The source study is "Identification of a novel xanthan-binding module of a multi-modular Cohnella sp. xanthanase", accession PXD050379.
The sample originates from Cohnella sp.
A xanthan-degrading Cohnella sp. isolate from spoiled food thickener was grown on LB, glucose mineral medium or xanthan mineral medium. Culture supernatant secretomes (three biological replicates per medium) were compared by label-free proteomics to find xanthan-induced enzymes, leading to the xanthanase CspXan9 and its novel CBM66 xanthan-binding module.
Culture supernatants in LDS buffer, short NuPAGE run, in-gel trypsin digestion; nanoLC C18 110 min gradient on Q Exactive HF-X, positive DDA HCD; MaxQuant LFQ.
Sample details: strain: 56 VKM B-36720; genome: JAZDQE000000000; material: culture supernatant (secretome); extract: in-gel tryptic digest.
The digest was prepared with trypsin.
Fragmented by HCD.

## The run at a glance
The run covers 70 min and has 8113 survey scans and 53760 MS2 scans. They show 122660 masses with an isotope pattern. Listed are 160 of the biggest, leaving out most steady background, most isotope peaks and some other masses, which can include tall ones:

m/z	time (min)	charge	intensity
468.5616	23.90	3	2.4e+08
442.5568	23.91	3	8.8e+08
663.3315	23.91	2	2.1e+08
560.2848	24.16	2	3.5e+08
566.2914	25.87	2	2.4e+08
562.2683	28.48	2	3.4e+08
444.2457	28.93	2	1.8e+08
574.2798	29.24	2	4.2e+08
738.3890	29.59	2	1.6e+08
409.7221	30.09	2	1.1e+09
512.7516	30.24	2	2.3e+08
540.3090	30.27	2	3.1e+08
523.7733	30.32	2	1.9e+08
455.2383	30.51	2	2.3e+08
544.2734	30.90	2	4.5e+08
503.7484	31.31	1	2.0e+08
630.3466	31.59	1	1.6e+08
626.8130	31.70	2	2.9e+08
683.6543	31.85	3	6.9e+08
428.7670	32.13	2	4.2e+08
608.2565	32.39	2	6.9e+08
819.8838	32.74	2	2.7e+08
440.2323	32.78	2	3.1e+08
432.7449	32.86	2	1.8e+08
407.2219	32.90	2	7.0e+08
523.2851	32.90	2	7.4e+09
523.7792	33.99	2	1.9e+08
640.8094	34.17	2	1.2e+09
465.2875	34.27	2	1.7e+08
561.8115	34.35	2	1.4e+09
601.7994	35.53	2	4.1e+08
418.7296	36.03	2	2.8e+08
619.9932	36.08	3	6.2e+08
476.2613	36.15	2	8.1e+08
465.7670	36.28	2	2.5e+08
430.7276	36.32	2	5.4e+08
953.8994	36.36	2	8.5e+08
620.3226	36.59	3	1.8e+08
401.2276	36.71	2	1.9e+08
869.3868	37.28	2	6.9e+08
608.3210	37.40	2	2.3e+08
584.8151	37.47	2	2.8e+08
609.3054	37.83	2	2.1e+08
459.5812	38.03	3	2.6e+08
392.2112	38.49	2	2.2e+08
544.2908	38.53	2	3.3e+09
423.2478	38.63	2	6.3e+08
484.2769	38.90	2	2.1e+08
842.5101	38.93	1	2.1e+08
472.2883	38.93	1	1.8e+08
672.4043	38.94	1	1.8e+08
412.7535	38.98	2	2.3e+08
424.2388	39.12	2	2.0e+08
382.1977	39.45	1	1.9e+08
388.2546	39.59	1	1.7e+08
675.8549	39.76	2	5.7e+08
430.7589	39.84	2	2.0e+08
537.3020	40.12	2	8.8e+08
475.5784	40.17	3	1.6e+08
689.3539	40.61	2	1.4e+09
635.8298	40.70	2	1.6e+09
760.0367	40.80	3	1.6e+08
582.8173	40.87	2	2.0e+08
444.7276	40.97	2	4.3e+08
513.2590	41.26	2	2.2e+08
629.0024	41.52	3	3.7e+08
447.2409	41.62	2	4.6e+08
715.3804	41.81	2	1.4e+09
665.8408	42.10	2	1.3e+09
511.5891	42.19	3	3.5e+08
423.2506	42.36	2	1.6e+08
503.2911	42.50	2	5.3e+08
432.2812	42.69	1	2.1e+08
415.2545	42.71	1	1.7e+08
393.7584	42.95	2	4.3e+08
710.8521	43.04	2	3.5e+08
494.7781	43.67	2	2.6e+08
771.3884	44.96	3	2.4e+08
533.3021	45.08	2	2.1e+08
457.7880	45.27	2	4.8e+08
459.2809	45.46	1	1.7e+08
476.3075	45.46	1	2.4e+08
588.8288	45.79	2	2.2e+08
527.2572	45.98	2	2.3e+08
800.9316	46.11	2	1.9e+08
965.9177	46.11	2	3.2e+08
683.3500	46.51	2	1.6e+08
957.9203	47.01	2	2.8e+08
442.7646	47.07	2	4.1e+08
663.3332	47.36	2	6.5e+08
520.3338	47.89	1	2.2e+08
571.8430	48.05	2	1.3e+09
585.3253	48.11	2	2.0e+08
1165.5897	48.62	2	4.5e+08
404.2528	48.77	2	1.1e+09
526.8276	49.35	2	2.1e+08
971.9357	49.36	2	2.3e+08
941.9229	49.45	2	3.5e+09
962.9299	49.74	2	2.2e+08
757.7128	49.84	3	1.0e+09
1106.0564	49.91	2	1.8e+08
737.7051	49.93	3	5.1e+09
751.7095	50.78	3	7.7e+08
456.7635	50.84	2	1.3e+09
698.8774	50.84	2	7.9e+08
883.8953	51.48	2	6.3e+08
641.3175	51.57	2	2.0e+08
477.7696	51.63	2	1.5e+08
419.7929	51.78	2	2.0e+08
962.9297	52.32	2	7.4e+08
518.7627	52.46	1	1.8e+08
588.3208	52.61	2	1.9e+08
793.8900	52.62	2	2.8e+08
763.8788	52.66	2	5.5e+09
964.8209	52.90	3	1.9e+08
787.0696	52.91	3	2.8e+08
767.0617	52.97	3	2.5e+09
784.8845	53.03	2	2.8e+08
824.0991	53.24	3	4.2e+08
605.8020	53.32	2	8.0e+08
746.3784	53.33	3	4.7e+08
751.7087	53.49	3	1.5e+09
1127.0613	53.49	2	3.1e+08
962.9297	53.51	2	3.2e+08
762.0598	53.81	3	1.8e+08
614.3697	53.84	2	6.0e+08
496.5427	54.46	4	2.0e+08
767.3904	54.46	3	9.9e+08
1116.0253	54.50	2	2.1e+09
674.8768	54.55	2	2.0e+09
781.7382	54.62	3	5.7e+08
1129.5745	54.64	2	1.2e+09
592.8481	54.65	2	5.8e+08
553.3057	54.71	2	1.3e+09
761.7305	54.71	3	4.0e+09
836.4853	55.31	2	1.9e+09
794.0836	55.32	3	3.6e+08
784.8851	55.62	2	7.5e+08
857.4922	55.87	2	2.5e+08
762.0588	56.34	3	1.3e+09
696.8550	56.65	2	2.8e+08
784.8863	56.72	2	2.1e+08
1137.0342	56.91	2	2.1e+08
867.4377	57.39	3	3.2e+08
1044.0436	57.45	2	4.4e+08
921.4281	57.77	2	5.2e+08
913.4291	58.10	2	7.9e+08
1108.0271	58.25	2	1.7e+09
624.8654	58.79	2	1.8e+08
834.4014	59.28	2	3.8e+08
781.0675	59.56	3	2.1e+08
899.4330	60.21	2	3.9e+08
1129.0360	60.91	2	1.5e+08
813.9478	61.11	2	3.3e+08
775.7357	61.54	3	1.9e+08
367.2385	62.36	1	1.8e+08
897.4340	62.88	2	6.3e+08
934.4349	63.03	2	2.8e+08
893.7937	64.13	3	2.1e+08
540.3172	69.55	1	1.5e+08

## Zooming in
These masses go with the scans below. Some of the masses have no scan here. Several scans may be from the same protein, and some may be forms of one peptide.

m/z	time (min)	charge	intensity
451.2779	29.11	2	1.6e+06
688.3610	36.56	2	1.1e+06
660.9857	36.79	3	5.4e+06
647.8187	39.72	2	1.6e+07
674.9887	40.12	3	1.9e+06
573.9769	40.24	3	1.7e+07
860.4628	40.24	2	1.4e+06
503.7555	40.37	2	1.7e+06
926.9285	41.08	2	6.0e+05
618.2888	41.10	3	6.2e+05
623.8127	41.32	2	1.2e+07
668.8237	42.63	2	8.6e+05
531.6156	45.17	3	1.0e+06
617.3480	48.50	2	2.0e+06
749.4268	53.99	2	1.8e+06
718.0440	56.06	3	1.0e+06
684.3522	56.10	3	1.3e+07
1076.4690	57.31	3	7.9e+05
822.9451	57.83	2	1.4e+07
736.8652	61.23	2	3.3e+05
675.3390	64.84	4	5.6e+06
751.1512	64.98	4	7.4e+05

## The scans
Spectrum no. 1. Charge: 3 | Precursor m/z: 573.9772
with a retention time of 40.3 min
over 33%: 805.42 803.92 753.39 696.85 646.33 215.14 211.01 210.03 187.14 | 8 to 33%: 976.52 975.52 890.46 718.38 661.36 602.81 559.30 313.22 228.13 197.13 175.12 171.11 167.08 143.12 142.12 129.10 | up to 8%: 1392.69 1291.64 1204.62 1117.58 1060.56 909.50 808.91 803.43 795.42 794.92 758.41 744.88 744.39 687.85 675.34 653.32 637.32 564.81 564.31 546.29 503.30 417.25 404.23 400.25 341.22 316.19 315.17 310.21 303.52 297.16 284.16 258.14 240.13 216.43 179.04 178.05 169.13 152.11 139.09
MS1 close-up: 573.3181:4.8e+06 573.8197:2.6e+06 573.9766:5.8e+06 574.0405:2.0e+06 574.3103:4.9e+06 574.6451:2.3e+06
Peak assignments: 175.12 y1 +R, 417.25 y3 +IE, 546.29 y4 +E, 675.34 y5 +E, 803.43 y6 +K, 890.46 y7 +S, 1060.56 y9 +GL, 1117.58 y10 +G, 559.30 y10++, 1204.62 y11 +S, 602.81 y11++, 1291.64 y12 +S, 646.33 y12++, 1392.69 y13 +T, 696.85 y13++, 753.39 y14++ +I, 803.92 y15++ +T, 215.14 b2 +IT, 637.32 y12-H2O++, 687.85 y13-H2O++, 744.39 y14-H2O++, 744.88 y14-NH3++, 794.92 y15-H2O++, 197.13 b2-H2O, 310.21 b3-H2O, 187.14 a2, 143.12 int GL-CO, 171.11 int GL, 228.13 int GGL, 240.13 int KE-H2O, 258.14 int KE, 315.17 int SGGL, 316.19 int TIT, 795.42 y15-H2O++ 13C
Candidate: ITITSSGGLSKEEIER
Estimated confidence: near certain, 99%
Alternatives: none in contention
Protein: Chaperone protein DnaK (dnaK, A0ABT6TL40, Cohnella hashimotonis)

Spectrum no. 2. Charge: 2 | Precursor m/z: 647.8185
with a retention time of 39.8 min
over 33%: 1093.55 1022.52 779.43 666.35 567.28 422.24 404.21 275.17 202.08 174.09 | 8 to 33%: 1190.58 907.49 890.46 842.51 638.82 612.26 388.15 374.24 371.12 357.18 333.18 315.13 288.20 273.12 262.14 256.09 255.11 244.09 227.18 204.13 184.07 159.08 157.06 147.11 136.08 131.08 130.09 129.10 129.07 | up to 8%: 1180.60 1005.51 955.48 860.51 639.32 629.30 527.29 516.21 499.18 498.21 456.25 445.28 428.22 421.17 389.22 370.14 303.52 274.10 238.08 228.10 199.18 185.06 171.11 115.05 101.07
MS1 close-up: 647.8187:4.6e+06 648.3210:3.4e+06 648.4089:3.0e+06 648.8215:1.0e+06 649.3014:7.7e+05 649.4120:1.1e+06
Peak assignments: 147.11 y1 +K, 262.14 y2 +D, 333.18 y3 +A, 404.21 y4 +A, 567.28 y5 +Y, 666.35 y6 +V, 779.43 y7 +L, 907.49 y8 +Q, 1022.52 y9 +D, 1093.55 y10 +A, 202.08 b2 +NS, 273.12 b3 +A, 388.15 b4 +D, 516.21 b5 +Q, 129.10 y1-H2O, 130.09 y1-NH3, 890.46 y8-NH3, 184.07 b2-H2O, 185.06 b2-NH3, 255.11 b3-H2O, 256.09 b3-NH3, 370.14 b4-H2O, 371.12 b4-NH3, 499.18 b5-NH3, 612.26 b6-NH3, 174.09 a2, 131.08 int SA-CO, 159.08 int SA, 244.09 int DQ, 274.10 int SAD, 315.13 int ADQ, 357.18 int DQL, 421.17 int YAAD, 428.22 int ADQL, 456.25 int DQLV, 101.07 imm(Q), 136.08 imm(Y)
Candidate: NSADQLVYAADK
Estimated confidence: near certain, 99%
Alternatives: none in contention
Protein: Chaperone protein DnaK (dnaK, A0ABT6TL40, Cohnella hashimotonis)

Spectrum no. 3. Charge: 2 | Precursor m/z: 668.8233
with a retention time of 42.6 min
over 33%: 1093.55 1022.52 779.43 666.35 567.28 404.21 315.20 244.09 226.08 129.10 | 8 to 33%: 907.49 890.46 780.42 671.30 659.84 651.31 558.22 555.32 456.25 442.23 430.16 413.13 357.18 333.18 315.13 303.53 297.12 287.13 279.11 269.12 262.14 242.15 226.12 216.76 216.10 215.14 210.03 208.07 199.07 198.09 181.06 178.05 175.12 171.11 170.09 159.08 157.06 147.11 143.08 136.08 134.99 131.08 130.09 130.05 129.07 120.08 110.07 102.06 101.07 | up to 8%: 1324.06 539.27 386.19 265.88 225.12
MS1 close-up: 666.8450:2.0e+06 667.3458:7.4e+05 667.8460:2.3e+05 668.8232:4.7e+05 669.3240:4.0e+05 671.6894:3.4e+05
Compared with scan 2, this peptide measures about 42.01 Da heavier. Recurring here: scan 2's y3, y4, y5, y6, y7, y8, y9 and y10. Moved by the same mass: scan 2's b2 to 244.09, b3 to 315.13, b4 to 430.16, b5 to 558.22.
Peak assignments: 147.11 y1 +K, 262.14 y2 +D, 333.18 y3 +A, 404.21 y4 +A, 567.28 y5 +Y, 666.35 y6 +V, 779.43 y7 +L, 907.49 y8 +Q, 1022.52 y9 +D, 1093.55 y10 +A, 157.06 b1 +[+42.0106]-N, 244.09 b2 +S, 315.13 b3 +A, 430.16 b4 +D, 558.22 b5 +Q, 671.30 b6 +L, 129.10 y1-H2O, 130.09 y1-NH3, 890.46 y8-NH3, 226.08 b2-H2O, 297.12 b3-H2O, 413.13 b4-NH3, 129.07 a1, 216.10 a2, 287.13 a3, 131.08 int SA-CO, 143.08 int AA, 159.08 int SA, 242.15 int QL, 357.18 int DQL, 456.25 int DQLV, 101.07 imm(Q), 136.08 imm(Y)
Candidate: [+42.0106]-NSADQLVYAADK
Estimated confidence: very likely, 85%
Alternatives: none in contention
Protein: Chaperone protein DnaK (dnaK, A0ABT6TL40, Cohnella hashimotonis)

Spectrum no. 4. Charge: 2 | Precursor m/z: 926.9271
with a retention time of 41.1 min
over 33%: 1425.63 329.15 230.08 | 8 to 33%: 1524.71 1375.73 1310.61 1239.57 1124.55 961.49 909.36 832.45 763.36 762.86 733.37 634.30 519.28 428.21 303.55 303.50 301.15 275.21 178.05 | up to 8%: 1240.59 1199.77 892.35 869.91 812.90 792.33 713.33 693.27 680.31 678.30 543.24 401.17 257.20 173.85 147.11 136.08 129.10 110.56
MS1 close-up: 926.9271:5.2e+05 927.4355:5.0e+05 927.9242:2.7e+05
Peak assignments: 147.11 y1 +K, 275.21 y2 +K, 519.28 y4 +ED, 634.30 y5 +D, 733.37 y6 +V, 832.45 y7 +V, 961.49 y8 +E, 1124.55 y9 +Y, 1239.57 y10 +D, 1310.61 y11 +A, 1425.63 y12 +D, 713.33 y12++, 1524.71 y13 +V, 762.86 y13++, 230.08 b2 +DN, 329.15 b3 +V, 428.21 b4 +V, 543.24 b5 +D, 129.10 y1-H2O, 301.15 a3, 136.08 imm(Y), 763.36 y13++ 13C
Candidate: DNVVDADYEVVDEDKK
Estimated confidence: near certain, 99%
Alternatives: none in contention
Protein: Chaperone protein DnaK (dnaK, A0ABT6TL40, Cohnella hashimotonis)

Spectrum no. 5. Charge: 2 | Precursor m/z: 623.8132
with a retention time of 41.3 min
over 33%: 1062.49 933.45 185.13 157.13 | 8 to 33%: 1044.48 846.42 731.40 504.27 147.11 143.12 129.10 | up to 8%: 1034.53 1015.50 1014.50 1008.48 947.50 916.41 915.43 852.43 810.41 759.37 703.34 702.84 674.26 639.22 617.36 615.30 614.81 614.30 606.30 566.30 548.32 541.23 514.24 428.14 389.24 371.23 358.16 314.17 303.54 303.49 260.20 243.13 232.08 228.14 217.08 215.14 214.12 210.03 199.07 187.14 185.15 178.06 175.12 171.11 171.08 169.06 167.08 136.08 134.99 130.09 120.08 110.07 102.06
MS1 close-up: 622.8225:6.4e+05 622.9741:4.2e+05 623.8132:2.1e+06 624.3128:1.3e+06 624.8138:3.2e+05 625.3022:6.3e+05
Peak assignments: 147.11 y1 +K, 260.20 y2 +I, 389.24 y3 +E, 504.27 y4 +D, 617.36 y5 +L, 731.40 y6 +N, 846.42 y7 +D, 933.45 y8 +S, 1062.49 y9 +E, 185.13 b2 +AL, 314.17 b3 +E, 129.10 y1-H2O, 130.09 y1-NH3, 371.23 y3-H2O, 1044.48 y9-H2O, 157.13 a2, 614.81 precursor-H2O++, 615.30 precursor-NH3++, 199.07 int ES-H2O, 215.14 int LE-CO, 217.08 int ES, 228.14 int NL, 243.13 int LE, 358.16 int LDE, 102.06 imm(E)
Candidate: ALESDNLDEIK
Estimated confidence: near certain, 99%
Alternatives: none in contention
Protein: Chaperone protein DnaK (dnaK, A0ABT6TL40, Cohnella hashimotonis)

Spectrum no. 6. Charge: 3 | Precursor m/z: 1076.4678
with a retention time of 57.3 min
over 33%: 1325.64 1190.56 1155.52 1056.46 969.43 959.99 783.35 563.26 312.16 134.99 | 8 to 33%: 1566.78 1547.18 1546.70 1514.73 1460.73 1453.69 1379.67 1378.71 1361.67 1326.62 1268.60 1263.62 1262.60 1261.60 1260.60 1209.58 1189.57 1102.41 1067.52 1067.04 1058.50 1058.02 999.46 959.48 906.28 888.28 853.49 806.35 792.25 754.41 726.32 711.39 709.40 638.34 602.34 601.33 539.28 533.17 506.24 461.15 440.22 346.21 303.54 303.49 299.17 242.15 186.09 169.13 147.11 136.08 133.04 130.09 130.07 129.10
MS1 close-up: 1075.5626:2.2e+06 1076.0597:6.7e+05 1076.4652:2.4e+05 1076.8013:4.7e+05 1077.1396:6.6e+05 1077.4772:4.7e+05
Peak assignments: nothing assigned
Candidate: unassigned

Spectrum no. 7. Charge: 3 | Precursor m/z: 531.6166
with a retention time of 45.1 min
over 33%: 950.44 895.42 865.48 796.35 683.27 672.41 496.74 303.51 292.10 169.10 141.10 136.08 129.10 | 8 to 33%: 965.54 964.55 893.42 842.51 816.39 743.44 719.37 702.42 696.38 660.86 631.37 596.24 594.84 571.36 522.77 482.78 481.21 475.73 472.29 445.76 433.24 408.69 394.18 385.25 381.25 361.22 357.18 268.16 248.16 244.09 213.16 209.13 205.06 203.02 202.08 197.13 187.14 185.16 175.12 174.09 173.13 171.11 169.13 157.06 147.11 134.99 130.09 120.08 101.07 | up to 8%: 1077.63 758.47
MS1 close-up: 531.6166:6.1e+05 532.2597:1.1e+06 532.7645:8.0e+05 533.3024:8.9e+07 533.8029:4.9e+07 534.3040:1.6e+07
Compared with scan 2, this peptide measures about 298.21 Da heavier. Recurring here: scan 2's b2 and y1. Shifted by that mass: scan 2's y3 to 631.37 (y6 here), y4 to 702.42 (y7 here), y5 to 865.48 (y8 here), y6 to 964.55 (y9 here), y7 to 1077.63 (y10 here).
Peak assignments: 147.11 y1 +K, 631.37 y6, 702.42 y7 +A, 865.48 y8 +Y, 433.24 y8++, 964.55 y9 +V, 482.78 y9++, 1077.63 y10 +L, 660.86 y12++ +DQ, 696.38 y13++ +A, 202.08 b2 +NS, 129.10 y1-H2O, 130.09 y1-NH3, 594.84 y11-NH3++, 174.09 a2, 357.18 int DQL, 101.07 imm(Q), 136.08 imm(Y)
Candidate: NSADQLVYAADKAVK
Estimated confidence: near certain, 99%
Alternatives: none in contention
Protein: Chaperone protein DnaK (dnaK, A0ABT6TL40, Cohnella hashimotonis)

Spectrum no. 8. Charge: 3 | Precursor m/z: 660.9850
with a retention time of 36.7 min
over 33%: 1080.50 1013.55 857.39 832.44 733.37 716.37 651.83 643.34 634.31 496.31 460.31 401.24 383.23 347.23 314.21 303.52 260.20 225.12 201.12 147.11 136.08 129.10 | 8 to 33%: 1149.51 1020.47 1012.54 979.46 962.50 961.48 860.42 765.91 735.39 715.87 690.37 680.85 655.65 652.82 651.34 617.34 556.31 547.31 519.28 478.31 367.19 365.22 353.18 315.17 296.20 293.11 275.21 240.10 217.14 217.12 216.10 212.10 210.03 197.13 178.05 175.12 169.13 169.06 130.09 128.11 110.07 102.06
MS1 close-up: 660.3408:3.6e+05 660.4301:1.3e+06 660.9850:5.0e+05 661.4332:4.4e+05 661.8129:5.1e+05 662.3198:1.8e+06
Relative to scan 4, this peptide measures about 128.09 Da heavier. Shared peaks include that scan's y1, y2, y4, y5, y6, y7 and y8. Moved by the same mass: scan 4's b4 to 556.31 (b5 here).
Peak assignments: 147.11 y1 +K, 275.21 y2 +K, 519.28 y4 +ED, 634.31 y5 +D, 733.37 y6 +V, 367.19 y6++, 832.44 y7 +V, 961.48 y8 +E, 556.31 b5, 857.39 b8 +DAD, 1020.47 b9 +Y, 1149.51 b10 +E, 129.10 y1-H2O, 130.09 y1-NH3, 860.42 y15-H2O++, 102.06 imm(E), 136.08 imm(Y)
Candidate: KDNVVDADYEVVDEDKK
Estimated confidence: near certain, 99%
Alternatives: none in contention
Protein: Chaperone protein DnaK (dnaK, A0ABT6TL40, Cohnella hashimotonis)

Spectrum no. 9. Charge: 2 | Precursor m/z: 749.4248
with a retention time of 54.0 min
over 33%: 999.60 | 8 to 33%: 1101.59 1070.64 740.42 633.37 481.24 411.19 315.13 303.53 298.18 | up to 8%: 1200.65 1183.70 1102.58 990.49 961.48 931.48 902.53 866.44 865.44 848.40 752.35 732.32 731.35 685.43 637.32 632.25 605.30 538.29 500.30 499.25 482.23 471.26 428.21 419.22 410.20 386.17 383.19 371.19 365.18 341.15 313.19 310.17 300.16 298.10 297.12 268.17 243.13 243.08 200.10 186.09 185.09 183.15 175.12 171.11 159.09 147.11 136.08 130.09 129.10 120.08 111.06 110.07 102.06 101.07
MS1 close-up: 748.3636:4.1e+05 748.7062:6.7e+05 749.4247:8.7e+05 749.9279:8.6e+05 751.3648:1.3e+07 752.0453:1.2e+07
Peak assignments: 175.12 y1 +R, 633.37 y5, 902.53 y8 +GLV, 999.60 y9 +P, 500.30 y9++, 1070.64 y10 +A, 1183.70 y11 +L, 186.09 b2 +QG, 315.13 b3 +E, 428.21 b4 +L, 499.25 b5 +A, 297.12 b3-H2O, 298.10 b3-NH3, 410.20 b4-H2O, 411.19 b4-NH3, 481.24 b5-H2O, 482.23 b5-NH3, 101.07 a1, 471.26 a5, 740.42 precursor-H2O++, 171.11 int GL, 243.13 int EL, 268.17 int PGL, 300.16 int GEL, 371.19 int GELA, 102.06 imm(E), 136.08 imm(Y)
Candidate: QGELAPGLVPVVYR
Estimated confidence: near certain, 99%
Alternatives: none in contention
Protein: Methylthioribose kinase (mtnK, A0ABT6TDK9, Cohnella hashimotonis)

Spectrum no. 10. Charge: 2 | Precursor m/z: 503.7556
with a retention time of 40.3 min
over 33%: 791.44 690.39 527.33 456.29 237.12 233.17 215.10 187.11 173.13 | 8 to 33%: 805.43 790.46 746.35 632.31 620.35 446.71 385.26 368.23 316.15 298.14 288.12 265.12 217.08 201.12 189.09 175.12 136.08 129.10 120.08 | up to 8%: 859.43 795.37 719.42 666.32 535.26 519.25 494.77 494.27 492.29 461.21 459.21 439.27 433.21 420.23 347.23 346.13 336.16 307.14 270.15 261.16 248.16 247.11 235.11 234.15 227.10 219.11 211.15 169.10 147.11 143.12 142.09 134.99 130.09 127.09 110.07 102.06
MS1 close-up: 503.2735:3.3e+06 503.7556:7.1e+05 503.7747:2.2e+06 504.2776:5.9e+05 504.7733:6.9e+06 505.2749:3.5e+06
Peak assignments: 147.11 y1 +K, 307.14 y2 +C[+57.0215], 420.23 y3 +L, 535.26 y4 +D, 632.31 y5 +P, 746.35 y6 +N, 859.43 y7 +I, 261.16 b2 +FI, 129.10 y1-H2O, 130.09 y1-NH3, 233.17 a2, 120.08 imm(F)
Candidate: FINPDLC[+57.0215]K
Estimated confidence: very likely, 90%
Alternatives: none in contention
Protein: Methylthioribose kinase (mtnK, A0ABT6TDK9, Cohnella hashimotonis)
Probably co-isolated: DVTYAAPLR (2+), giving 175.12 y1, 215.10 b2, 316.15 b3, 385.26 y3, 456.29 y4, 527.33 y5, 690.39 y6, 791.44 y7

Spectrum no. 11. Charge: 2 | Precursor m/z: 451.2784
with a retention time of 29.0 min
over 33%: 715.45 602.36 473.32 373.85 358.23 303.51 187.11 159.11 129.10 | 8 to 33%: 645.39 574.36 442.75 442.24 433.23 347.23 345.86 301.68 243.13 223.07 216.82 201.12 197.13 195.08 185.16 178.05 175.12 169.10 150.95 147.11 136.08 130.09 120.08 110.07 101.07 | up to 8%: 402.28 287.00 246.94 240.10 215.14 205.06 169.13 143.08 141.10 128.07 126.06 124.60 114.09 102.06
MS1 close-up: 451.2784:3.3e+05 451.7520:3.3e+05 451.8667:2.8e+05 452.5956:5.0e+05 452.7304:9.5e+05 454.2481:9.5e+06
Peak assignments: 175.12 y1 +R, 402.28 y3 +VK, 473.32 y4 +A, 602.36 y5 +E, 301.68 y5++, 715.45 y6 +I, 358.23 y6++, 187.11 b2 +SV, 169.10 b2-H2O, 159.11 a2, 215.14 int IE-CO, 243.13 int IE, 102.06 imm(E)
Candidate: SVIEAVKR
Estimated confidence: very likely, 85%
Alternatives: none in contention
Protein: Cysteine desulfurase (DFP98_102297, A0A3D9KPE2, Cohnella phaseoli)

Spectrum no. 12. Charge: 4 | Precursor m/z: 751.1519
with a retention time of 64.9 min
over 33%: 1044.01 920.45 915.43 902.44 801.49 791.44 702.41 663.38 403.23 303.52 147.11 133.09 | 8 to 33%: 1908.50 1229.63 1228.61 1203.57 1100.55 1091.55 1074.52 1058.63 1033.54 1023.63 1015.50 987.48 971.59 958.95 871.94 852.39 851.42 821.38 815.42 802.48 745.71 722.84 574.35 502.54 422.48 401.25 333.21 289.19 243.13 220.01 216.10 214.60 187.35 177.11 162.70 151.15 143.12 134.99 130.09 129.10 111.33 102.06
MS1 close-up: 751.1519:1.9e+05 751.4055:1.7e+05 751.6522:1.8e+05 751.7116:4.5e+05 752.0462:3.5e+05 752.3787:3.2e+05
Peak assignments: 147.11 y1 +K, 333.21 y3 +SV, 574.35 y5 +QL, 702.41 y6 +Q, 801.49 y7 +V, 401.25 y7++, 971.59 y9 +GI, 1058.63 y10 +S, 1228.61 b11, 915.43 b17++, 1015.50 b19++ +LS, 1044.01 b20++ +G, 1100.55 b21++ +I, 129.10 y1-H2O, 130.09 y1-NH3, 1091.55 b21-H2O++, 102.06 imm(E)
Candidate: KALESDNLDEIKAASDELSGIVQQLSVK isolated at M+1
Estimated confidence: very likely, 90%
Alternatives: none in contention
Protein: Chaperone protein DnaK (dnaK, A0ABT6TL40, Cohnella hashimotonis)

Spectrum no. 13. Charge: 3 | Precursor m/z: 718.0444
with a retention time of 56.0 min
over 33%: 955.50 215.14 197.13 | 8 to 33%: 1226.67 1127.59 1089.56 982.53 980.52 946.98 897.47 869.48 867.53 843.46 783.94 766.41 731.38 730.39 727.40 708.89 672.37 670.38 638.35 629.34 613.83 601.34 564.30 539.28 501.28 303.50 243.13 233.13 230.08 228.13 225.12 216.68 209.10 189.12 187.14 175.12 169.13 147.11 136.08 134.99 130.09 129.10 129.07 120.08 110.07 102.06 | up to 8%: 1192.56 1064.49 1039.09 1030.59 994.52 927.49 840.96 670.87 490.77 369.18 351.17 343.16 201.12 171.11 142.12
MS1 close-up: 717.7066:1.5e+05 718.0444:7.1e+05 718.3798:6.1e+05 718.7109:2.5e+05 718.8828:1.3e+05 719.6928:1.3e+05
Peak assignments: 175.12 y1 +R, 501.28 y5, 629.34 y6 +Q, 730.39 y7 +T, 843.46 y8 +I, 980.52 y9 +H, 490.77 y9++, 1127.59 y10 +F, 564.30 y10++, 1226.67 y11 +V, 613.83 y11++, 670.38 y12++ +L, 727.40 y13++ +N, 783.94 y14++ +L, 840.96 y15++ +N, 869.48 y16++ +G, 955.50 y18++ +GD, 243.13 b2 +EI, 946.98 y18-NH3++, 225.12 b2-H2O, 102.06 a1, 215.14 a2, 171.11 int IG, 228.13 int NL, 230.08 int GDG, 343.16 int IGDG, 110.07 imm(H), 120.08 imm(F)
Candidate: EIGDGNLNLVFHITQPATGR
Estimated confidence: near certain, 99%
Alternatives: none in contention
Protein: Methylthioribose kinase (mtnK, A0ABT6TDK9, Cohnella hashimotonis)

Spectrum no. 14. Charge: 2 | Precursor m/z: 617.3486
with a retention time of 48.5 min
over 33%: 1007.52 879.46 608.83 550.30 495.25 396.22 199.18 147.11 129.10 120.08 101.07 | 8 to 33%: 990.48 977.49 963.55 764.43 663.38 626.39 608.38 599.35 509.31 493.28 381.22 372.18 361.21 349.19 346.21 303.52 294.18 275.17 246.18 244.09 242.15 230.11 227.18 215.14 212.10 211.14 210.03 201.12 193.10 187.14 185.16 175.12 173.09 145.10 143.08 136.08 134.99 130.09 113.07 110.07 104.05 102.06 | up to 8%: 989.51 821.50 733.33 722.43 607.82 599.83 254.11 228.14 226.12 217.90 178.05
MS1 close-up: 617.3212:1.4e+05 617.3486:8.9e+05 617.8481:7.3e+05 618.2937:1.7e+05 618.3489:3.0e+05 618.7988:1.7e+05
Peak assignments: 147.11 y1 +K, 275.17 y3 +GA, 346.21 y4 +A, 493.28 y5 +F, 550.30 y6 +G, 663.38 y7 +I, 764.43 y8 +T, 879.46 y9 +D, 1007.52 y10 +Q, 227.18 b2 +LL, 129.10 y1-H2O, 130.09 y1-NH3, 201.12 y2-NH3, 989.51 y10-H2O, 990.48 y10-NH3, 495.25 y10-H2O++, 199.18 a2, 608.83 precursor-NH3++, 187.14 int TI-CO, 215.14 int TI, 242.15 int LQ, 244.09 int QD, 101.07 imm(Q), 120.08 imm(F)
Candidate: LLQDTIGFAGAK
Estimated confidence: near certain, 99%
Alternatives: none in contention
Protein: Methylthioribose kinase (mtnK, A0ABT6TDK9, Cohnella hashimotonis)

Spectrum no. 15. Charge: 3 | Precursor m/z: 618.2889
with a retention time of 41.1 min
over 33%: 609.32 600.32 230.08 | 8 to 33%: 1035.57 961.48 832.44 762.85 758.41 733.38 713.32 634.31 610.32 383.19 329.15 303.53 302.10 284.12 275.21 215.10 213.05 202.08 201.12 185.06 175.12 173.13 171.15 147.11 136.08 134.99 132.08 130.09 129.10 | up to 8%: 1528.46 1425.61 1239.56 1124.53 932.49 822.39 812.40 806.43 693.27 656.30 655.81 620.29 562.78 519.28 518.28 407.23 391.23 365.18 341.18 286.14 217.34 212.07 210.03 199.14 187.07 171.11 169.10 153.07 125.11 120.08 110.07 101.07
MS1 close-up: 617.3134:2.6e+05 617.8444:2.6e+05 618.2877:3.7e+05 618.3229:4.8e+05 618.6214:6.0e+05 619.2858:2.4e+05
The same neutral mass as scan 4, in a different charge state and at about the same time. The peaks in common include scan 4's y6, y7, y8, y9, y10, y12, y12++ and y13++.
Peak assignments: 147.11 y1 +K, 275.21 y2 +K, 519.28 y4 +ED, 634.31 y5 +D, 733.38 y6 +V, 832.44 y7 +V, 961.48 y8 +E, 1124.53 y9 +Y, 562.78 y9++, 1239.56 y10 +D, 620.29 y10++, 655.81 y11++ +A, 1425.61 y12 +D, 713.32 y12++, 762.85 y13++ +V, 812.40 y14++ +V, 230.08 b2 +DN, 329.15 b3 +V, 129.10 y1-H2O, 130.09 y1-NH3, 212.07 b2-H2O, 213.05 b2-NH3, 202.08 a2, 286.14 int VDA, 302.10 int DAD, 136.08 imm(Y)
Candidate: DNVVDADYEVVDEDKK
Estimated confidence: near certain, 99%
Alternatives: none in contention
Protein: Chaperone protein DnaK (dnaK, A0ABT6TL40, Cohnella hashimotonis)

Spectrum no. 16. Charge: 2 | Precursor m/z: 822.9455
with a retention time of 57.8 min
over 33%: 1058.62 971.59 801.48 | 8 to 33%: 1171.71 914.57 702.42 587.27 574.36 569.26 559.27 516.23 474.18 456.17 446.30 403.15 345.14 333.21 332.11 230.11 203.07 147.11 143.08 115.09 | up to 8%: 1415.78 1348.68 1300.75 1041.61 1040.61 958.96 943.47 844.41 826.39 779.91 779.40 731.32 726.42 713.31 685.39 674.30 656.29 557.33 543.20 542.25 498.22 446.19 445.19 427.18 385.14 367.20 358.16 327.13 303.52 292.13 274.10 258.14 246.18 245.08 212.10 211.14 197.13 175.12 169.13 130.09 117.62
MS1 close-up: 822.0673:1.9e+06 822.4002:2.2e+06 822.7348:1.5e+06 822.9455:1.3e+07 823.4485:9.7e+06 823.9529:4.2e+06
Peak assignments: 147.11 y1 +K, 246.18 y2 +V, 333.21 y3 +S, 446.30 y4 +L, 574.36 y5 +Q, 702.42 y6 +Q, 801.48 y7 +V, 914.57 y8 +I, 971.59 y9 +G, 1058.62 y10 +S, 1171.71 y11 +L, 1300.75 y12 +E, 1415.78 y13 +D, 143.08 b2 +AA, 230.11 b3 +S, 345.14 b4 +D, 474.18 b5 +E, 587.27 b6 +L, 674.30 b7 +S, 731.32 b8 +G, 844.41 b9 +I, 943.47 b10 +V, 130.09 y1-NH3, 557.33 y5-NH3, 685.39 y6-NH3, 1040.61 y10-H2O, 212.10 b3-H2O, 327.13 b4-H2O, 456.17 b5-H2O, 569.26 b6-H2O, 656.29 b7-H2O, 713.31 b8-H2O, 826.39 b9-H2O, 115.09 a2, 446.19 a5, 559.27 a6, 203.07 int SD, 245.08 int DE, 258.14 int LSG, 274.10 int ASD, 332.11 int SDE, 358.16 int DEL, 403.15 int ASDE, 445.19 int SDEL
Candidate: AASDELSGIVQQLSVK
Estimated confidence: near certain, 99%
Alternatives: none in contention
Protein: Chaperone protein DnaK (dnaK, A0ABT6TL40, Cohnella hashimotonis)

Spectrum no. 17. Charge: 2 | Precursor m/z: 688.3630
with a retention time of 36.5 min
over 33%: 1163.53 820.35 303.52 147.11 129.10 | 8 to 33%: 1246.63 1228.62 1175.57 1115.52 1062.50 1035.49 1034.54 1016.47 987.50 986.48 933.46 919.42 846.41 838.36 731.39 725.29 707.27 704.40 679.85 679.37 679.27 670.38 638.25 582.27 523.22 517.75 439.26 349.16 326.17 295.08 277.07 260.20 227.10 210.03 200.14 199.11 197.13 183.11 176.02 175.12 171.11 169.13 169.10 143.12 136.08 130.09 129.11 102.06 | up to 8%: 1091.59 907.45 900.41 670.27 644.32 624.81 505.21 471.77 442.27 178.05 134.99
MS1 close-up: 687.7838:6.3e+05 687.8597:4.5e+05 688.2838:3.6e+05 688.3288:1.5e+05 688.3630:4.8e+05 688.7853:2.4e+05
Peak assignments: 147.11 y1 +K, 260.20 y2 +I, 731.39 y6, 846.41 y7 +D, 933.46 y8 +S, 1062.50 y9 +E, 1175.57 y10 +L, 1246.63 y11 +A, 200.14 b2 +KA, 442.27 b4 +LE, 644.32 b6 +SD, 986.48 b9 +NLD, 1115.52 b10 +E, 1228.62 b11 +I, 129.10 y1-H2O, 130.09 y1-NH3, 183.11 b2-NH3, 102.06 imm(E)
Candidate: KALESDNLDEIK isolated at M+1
Estimated confidence: near certain, 99%
Alternatives: none in contention
Protein: Chaperone protein DnaK (dnaK, A0ABT6TL40, Cohnella hashimotonis)

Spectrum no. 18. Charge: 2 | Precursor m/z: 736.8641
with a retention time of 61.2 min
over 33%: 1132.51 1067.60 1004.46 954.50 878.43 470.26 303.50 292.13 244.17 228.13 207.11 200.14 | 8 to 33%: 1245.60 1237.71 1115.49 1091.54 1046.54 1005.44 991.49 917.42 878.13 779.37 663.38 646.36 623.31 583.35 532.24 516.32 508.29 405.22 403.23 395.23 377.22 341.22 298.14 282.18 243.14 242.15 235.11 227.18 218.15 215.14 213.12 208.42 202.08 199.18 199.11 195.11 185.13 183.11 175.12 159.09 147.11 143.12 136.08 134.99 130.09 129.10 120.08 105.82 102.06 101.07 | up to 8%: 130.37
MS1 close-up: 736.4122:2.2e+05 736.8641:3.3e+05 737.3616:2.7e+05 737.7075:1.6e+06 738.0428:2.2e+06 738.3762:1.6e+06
Peak assignments: 175.12 y1 +R, 508.29 y4 +YLG, 623.31 y5 +D, 917.42 y7 +YM, 1004.46 y8 +S, 1132.51 y9 +Q, 1245.60 y10 +L, 228.13 b2 +NL, 341.22 b3 +L, 1115.49 y9-NH3, 200.14 a2, 101.07 imm(Q), 136.08 imm(Y)
Candidate: NLLQSYMDYLGR
Estimated confidence: near certain, 99%
Alternatives: none in contention
Protein: Peptidase U32 family protein (KB449_17300, A0ABT6TLP4, Cohnella hashimotonis)
Probably co-isolated: LGEHNIDVLEGNEQFINAAK (3+), giving 147.11 y1, 218.15 y2, 403.23 y4, 516.32 y5, 779.37 b7, 1091.54 y10

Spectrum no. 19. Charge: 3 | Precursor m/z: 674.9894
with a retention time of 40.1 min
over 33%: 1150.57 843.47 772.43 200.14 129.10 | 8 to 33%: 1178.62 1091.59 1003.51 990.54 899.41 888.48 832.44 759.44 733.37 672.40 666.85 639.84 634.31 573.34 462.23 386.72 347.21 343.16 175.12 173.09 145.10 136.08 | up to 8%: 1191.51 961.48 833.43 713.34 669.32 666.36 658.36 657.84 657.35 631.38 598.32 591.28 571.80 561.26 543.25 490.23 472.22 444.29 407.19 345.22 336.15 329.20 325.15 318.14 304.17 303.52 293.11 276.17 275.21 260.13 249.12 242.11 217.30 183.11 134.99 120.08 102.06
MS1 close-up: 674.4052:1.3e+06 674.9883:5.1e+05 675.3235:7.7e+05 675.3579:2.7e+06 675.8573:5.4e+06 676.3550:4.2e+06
Peak assignments: nothing assigned
Candidate: no reliable match

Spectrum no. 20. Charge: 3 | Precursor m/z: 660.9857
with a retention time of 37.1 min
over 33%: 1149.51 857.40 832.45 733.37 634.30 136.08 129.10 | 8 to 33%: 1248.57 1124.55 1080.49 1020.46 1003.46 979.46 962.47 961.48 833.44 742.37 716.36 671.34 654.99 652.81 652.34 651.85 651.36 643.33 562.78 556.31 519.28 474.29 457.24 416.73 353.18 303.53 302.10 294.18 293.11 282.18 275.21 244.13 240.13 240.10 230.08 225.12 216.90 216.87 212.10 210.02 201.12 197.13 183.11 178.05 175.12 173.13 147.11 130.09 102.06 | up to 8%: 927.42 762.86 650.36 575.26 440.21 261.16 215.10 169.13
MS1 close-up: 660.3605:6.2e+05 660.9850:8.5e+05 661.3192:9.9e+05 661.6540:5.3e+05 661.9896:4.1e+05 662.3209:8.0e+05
Same precursor as scan 8 and at about the same time. Recurring here: scan 8's b10, y1, y2, y4, y5, y6, y7 and y8.
Peak assignments: 147.11 y1 +K, 275.21 y2 +K, 519.28 y4 +ED, 634.30 y5 +D, 733.37 y6 +V, 832.45 y7 +V, 416.73 y7++, 961.48 y8 +E, 1124.55 y9 +Y, 562.78 y9++, 762.86 y13++, 244.13 b2 +KD, 457.24 b4 +NV, 556.31 b5 +V, 671.34 b6 +D, 742.37 b7 +A, 857.40 b8 +D, 1020.46 b9 +Y, 1149.51 b10 +E, 575.26 b10++, 1248.57 b11 +V, 129.10 y1-H2O, 130.09 y1-NH3, 440.21 b4-NH3, 654.99 precursor-H2O+++, 215.10 int VD, 230.08 int DN, 293.11 int YE, 302.10 int DAD, 102.06 imm(E), 136.08 imm(Y)
Candidate: KDNVVDADYEVVDEDKK
Estimated confidence: near certain, 99%
Alternatives: none in contention
Protein: Chaperone protein DnaK (dnaK, A0ABT6TL40, Cohnella hashimotonis)

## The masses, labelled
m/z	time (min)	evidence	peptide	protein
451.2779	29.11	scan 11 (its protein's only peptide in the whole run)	SVIEAVKR	Cysteine desulfurase (A0A3D9KPE2) (rests on one peptide)
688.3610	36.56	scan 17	KALESDNLDEIK isolated at M+1	dnaK
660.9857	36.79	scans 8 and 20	KDNVVDADYEVVDEDKK	dnaK
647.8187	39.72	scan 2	NSADQLVYAADK	dnaK
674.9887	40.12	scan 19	unknown	-
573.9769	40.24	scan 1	ITITSSGGLSKEEIER	dnaK
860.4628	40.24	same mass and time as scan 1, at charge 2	ITITSSGGLSKEEIER	dnaK
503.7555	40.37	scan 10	FINPDLC[+57.0215]K	mtnK
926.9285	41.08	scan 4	DNVVDADYEVVDEDKK	dnaK
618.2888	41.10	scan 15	DNVVDADYEVVDEDKK	dnaK
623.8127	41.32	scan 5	ALESDNLDEIK	dnaK
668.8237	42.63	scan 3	[+42.0106]-NSADQLVYAADK	dnaK
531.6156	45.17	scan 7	NSADQLVYAADKAVK	dnaK
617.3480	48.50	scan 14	LLQDTIGFAGAK	mtnK
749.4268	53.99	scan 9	QGELAPGLVPVVYR	mtnK
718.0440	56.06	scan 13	EIGDGNLNLVFHITQPATGR	mtnK
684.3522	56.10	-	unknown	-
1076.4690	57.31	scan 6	unknown	-
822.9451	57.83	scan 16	AASDELSGIVQQLSVK	dnaK
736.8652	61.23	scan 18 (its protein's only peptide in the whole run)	NLLQSYMDYLGR	Peptidase U32 family protein (A0ABT6TLP4) (rests on one peptide)
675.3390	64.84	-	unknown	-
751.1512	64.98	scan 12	KALESDNLDEIKAASDELSGIVQQLSVK isolated at M+1	dnaK

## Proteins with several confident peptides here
- Scans 1, 2, 3, 4, 5, 7, 8, 12, 15, 16, 17 and 20: 9 peptides of Chaperone protein DnaK (dnaK, A0ABT6TL40, Cohnella hashimotonis). These scans cover residues 470-485, 508-522, 545-572 and 600-616 of its 616 residues.
- Scans 9, 10, 13 and 14: 4 peptides of Methylthioribose kinase (mtnK, A0ABT6TDK9, Cohnella hashimotonis). These scans cover residues 33-52, 87-100, 164-171 and 331-342 of its 404 residues.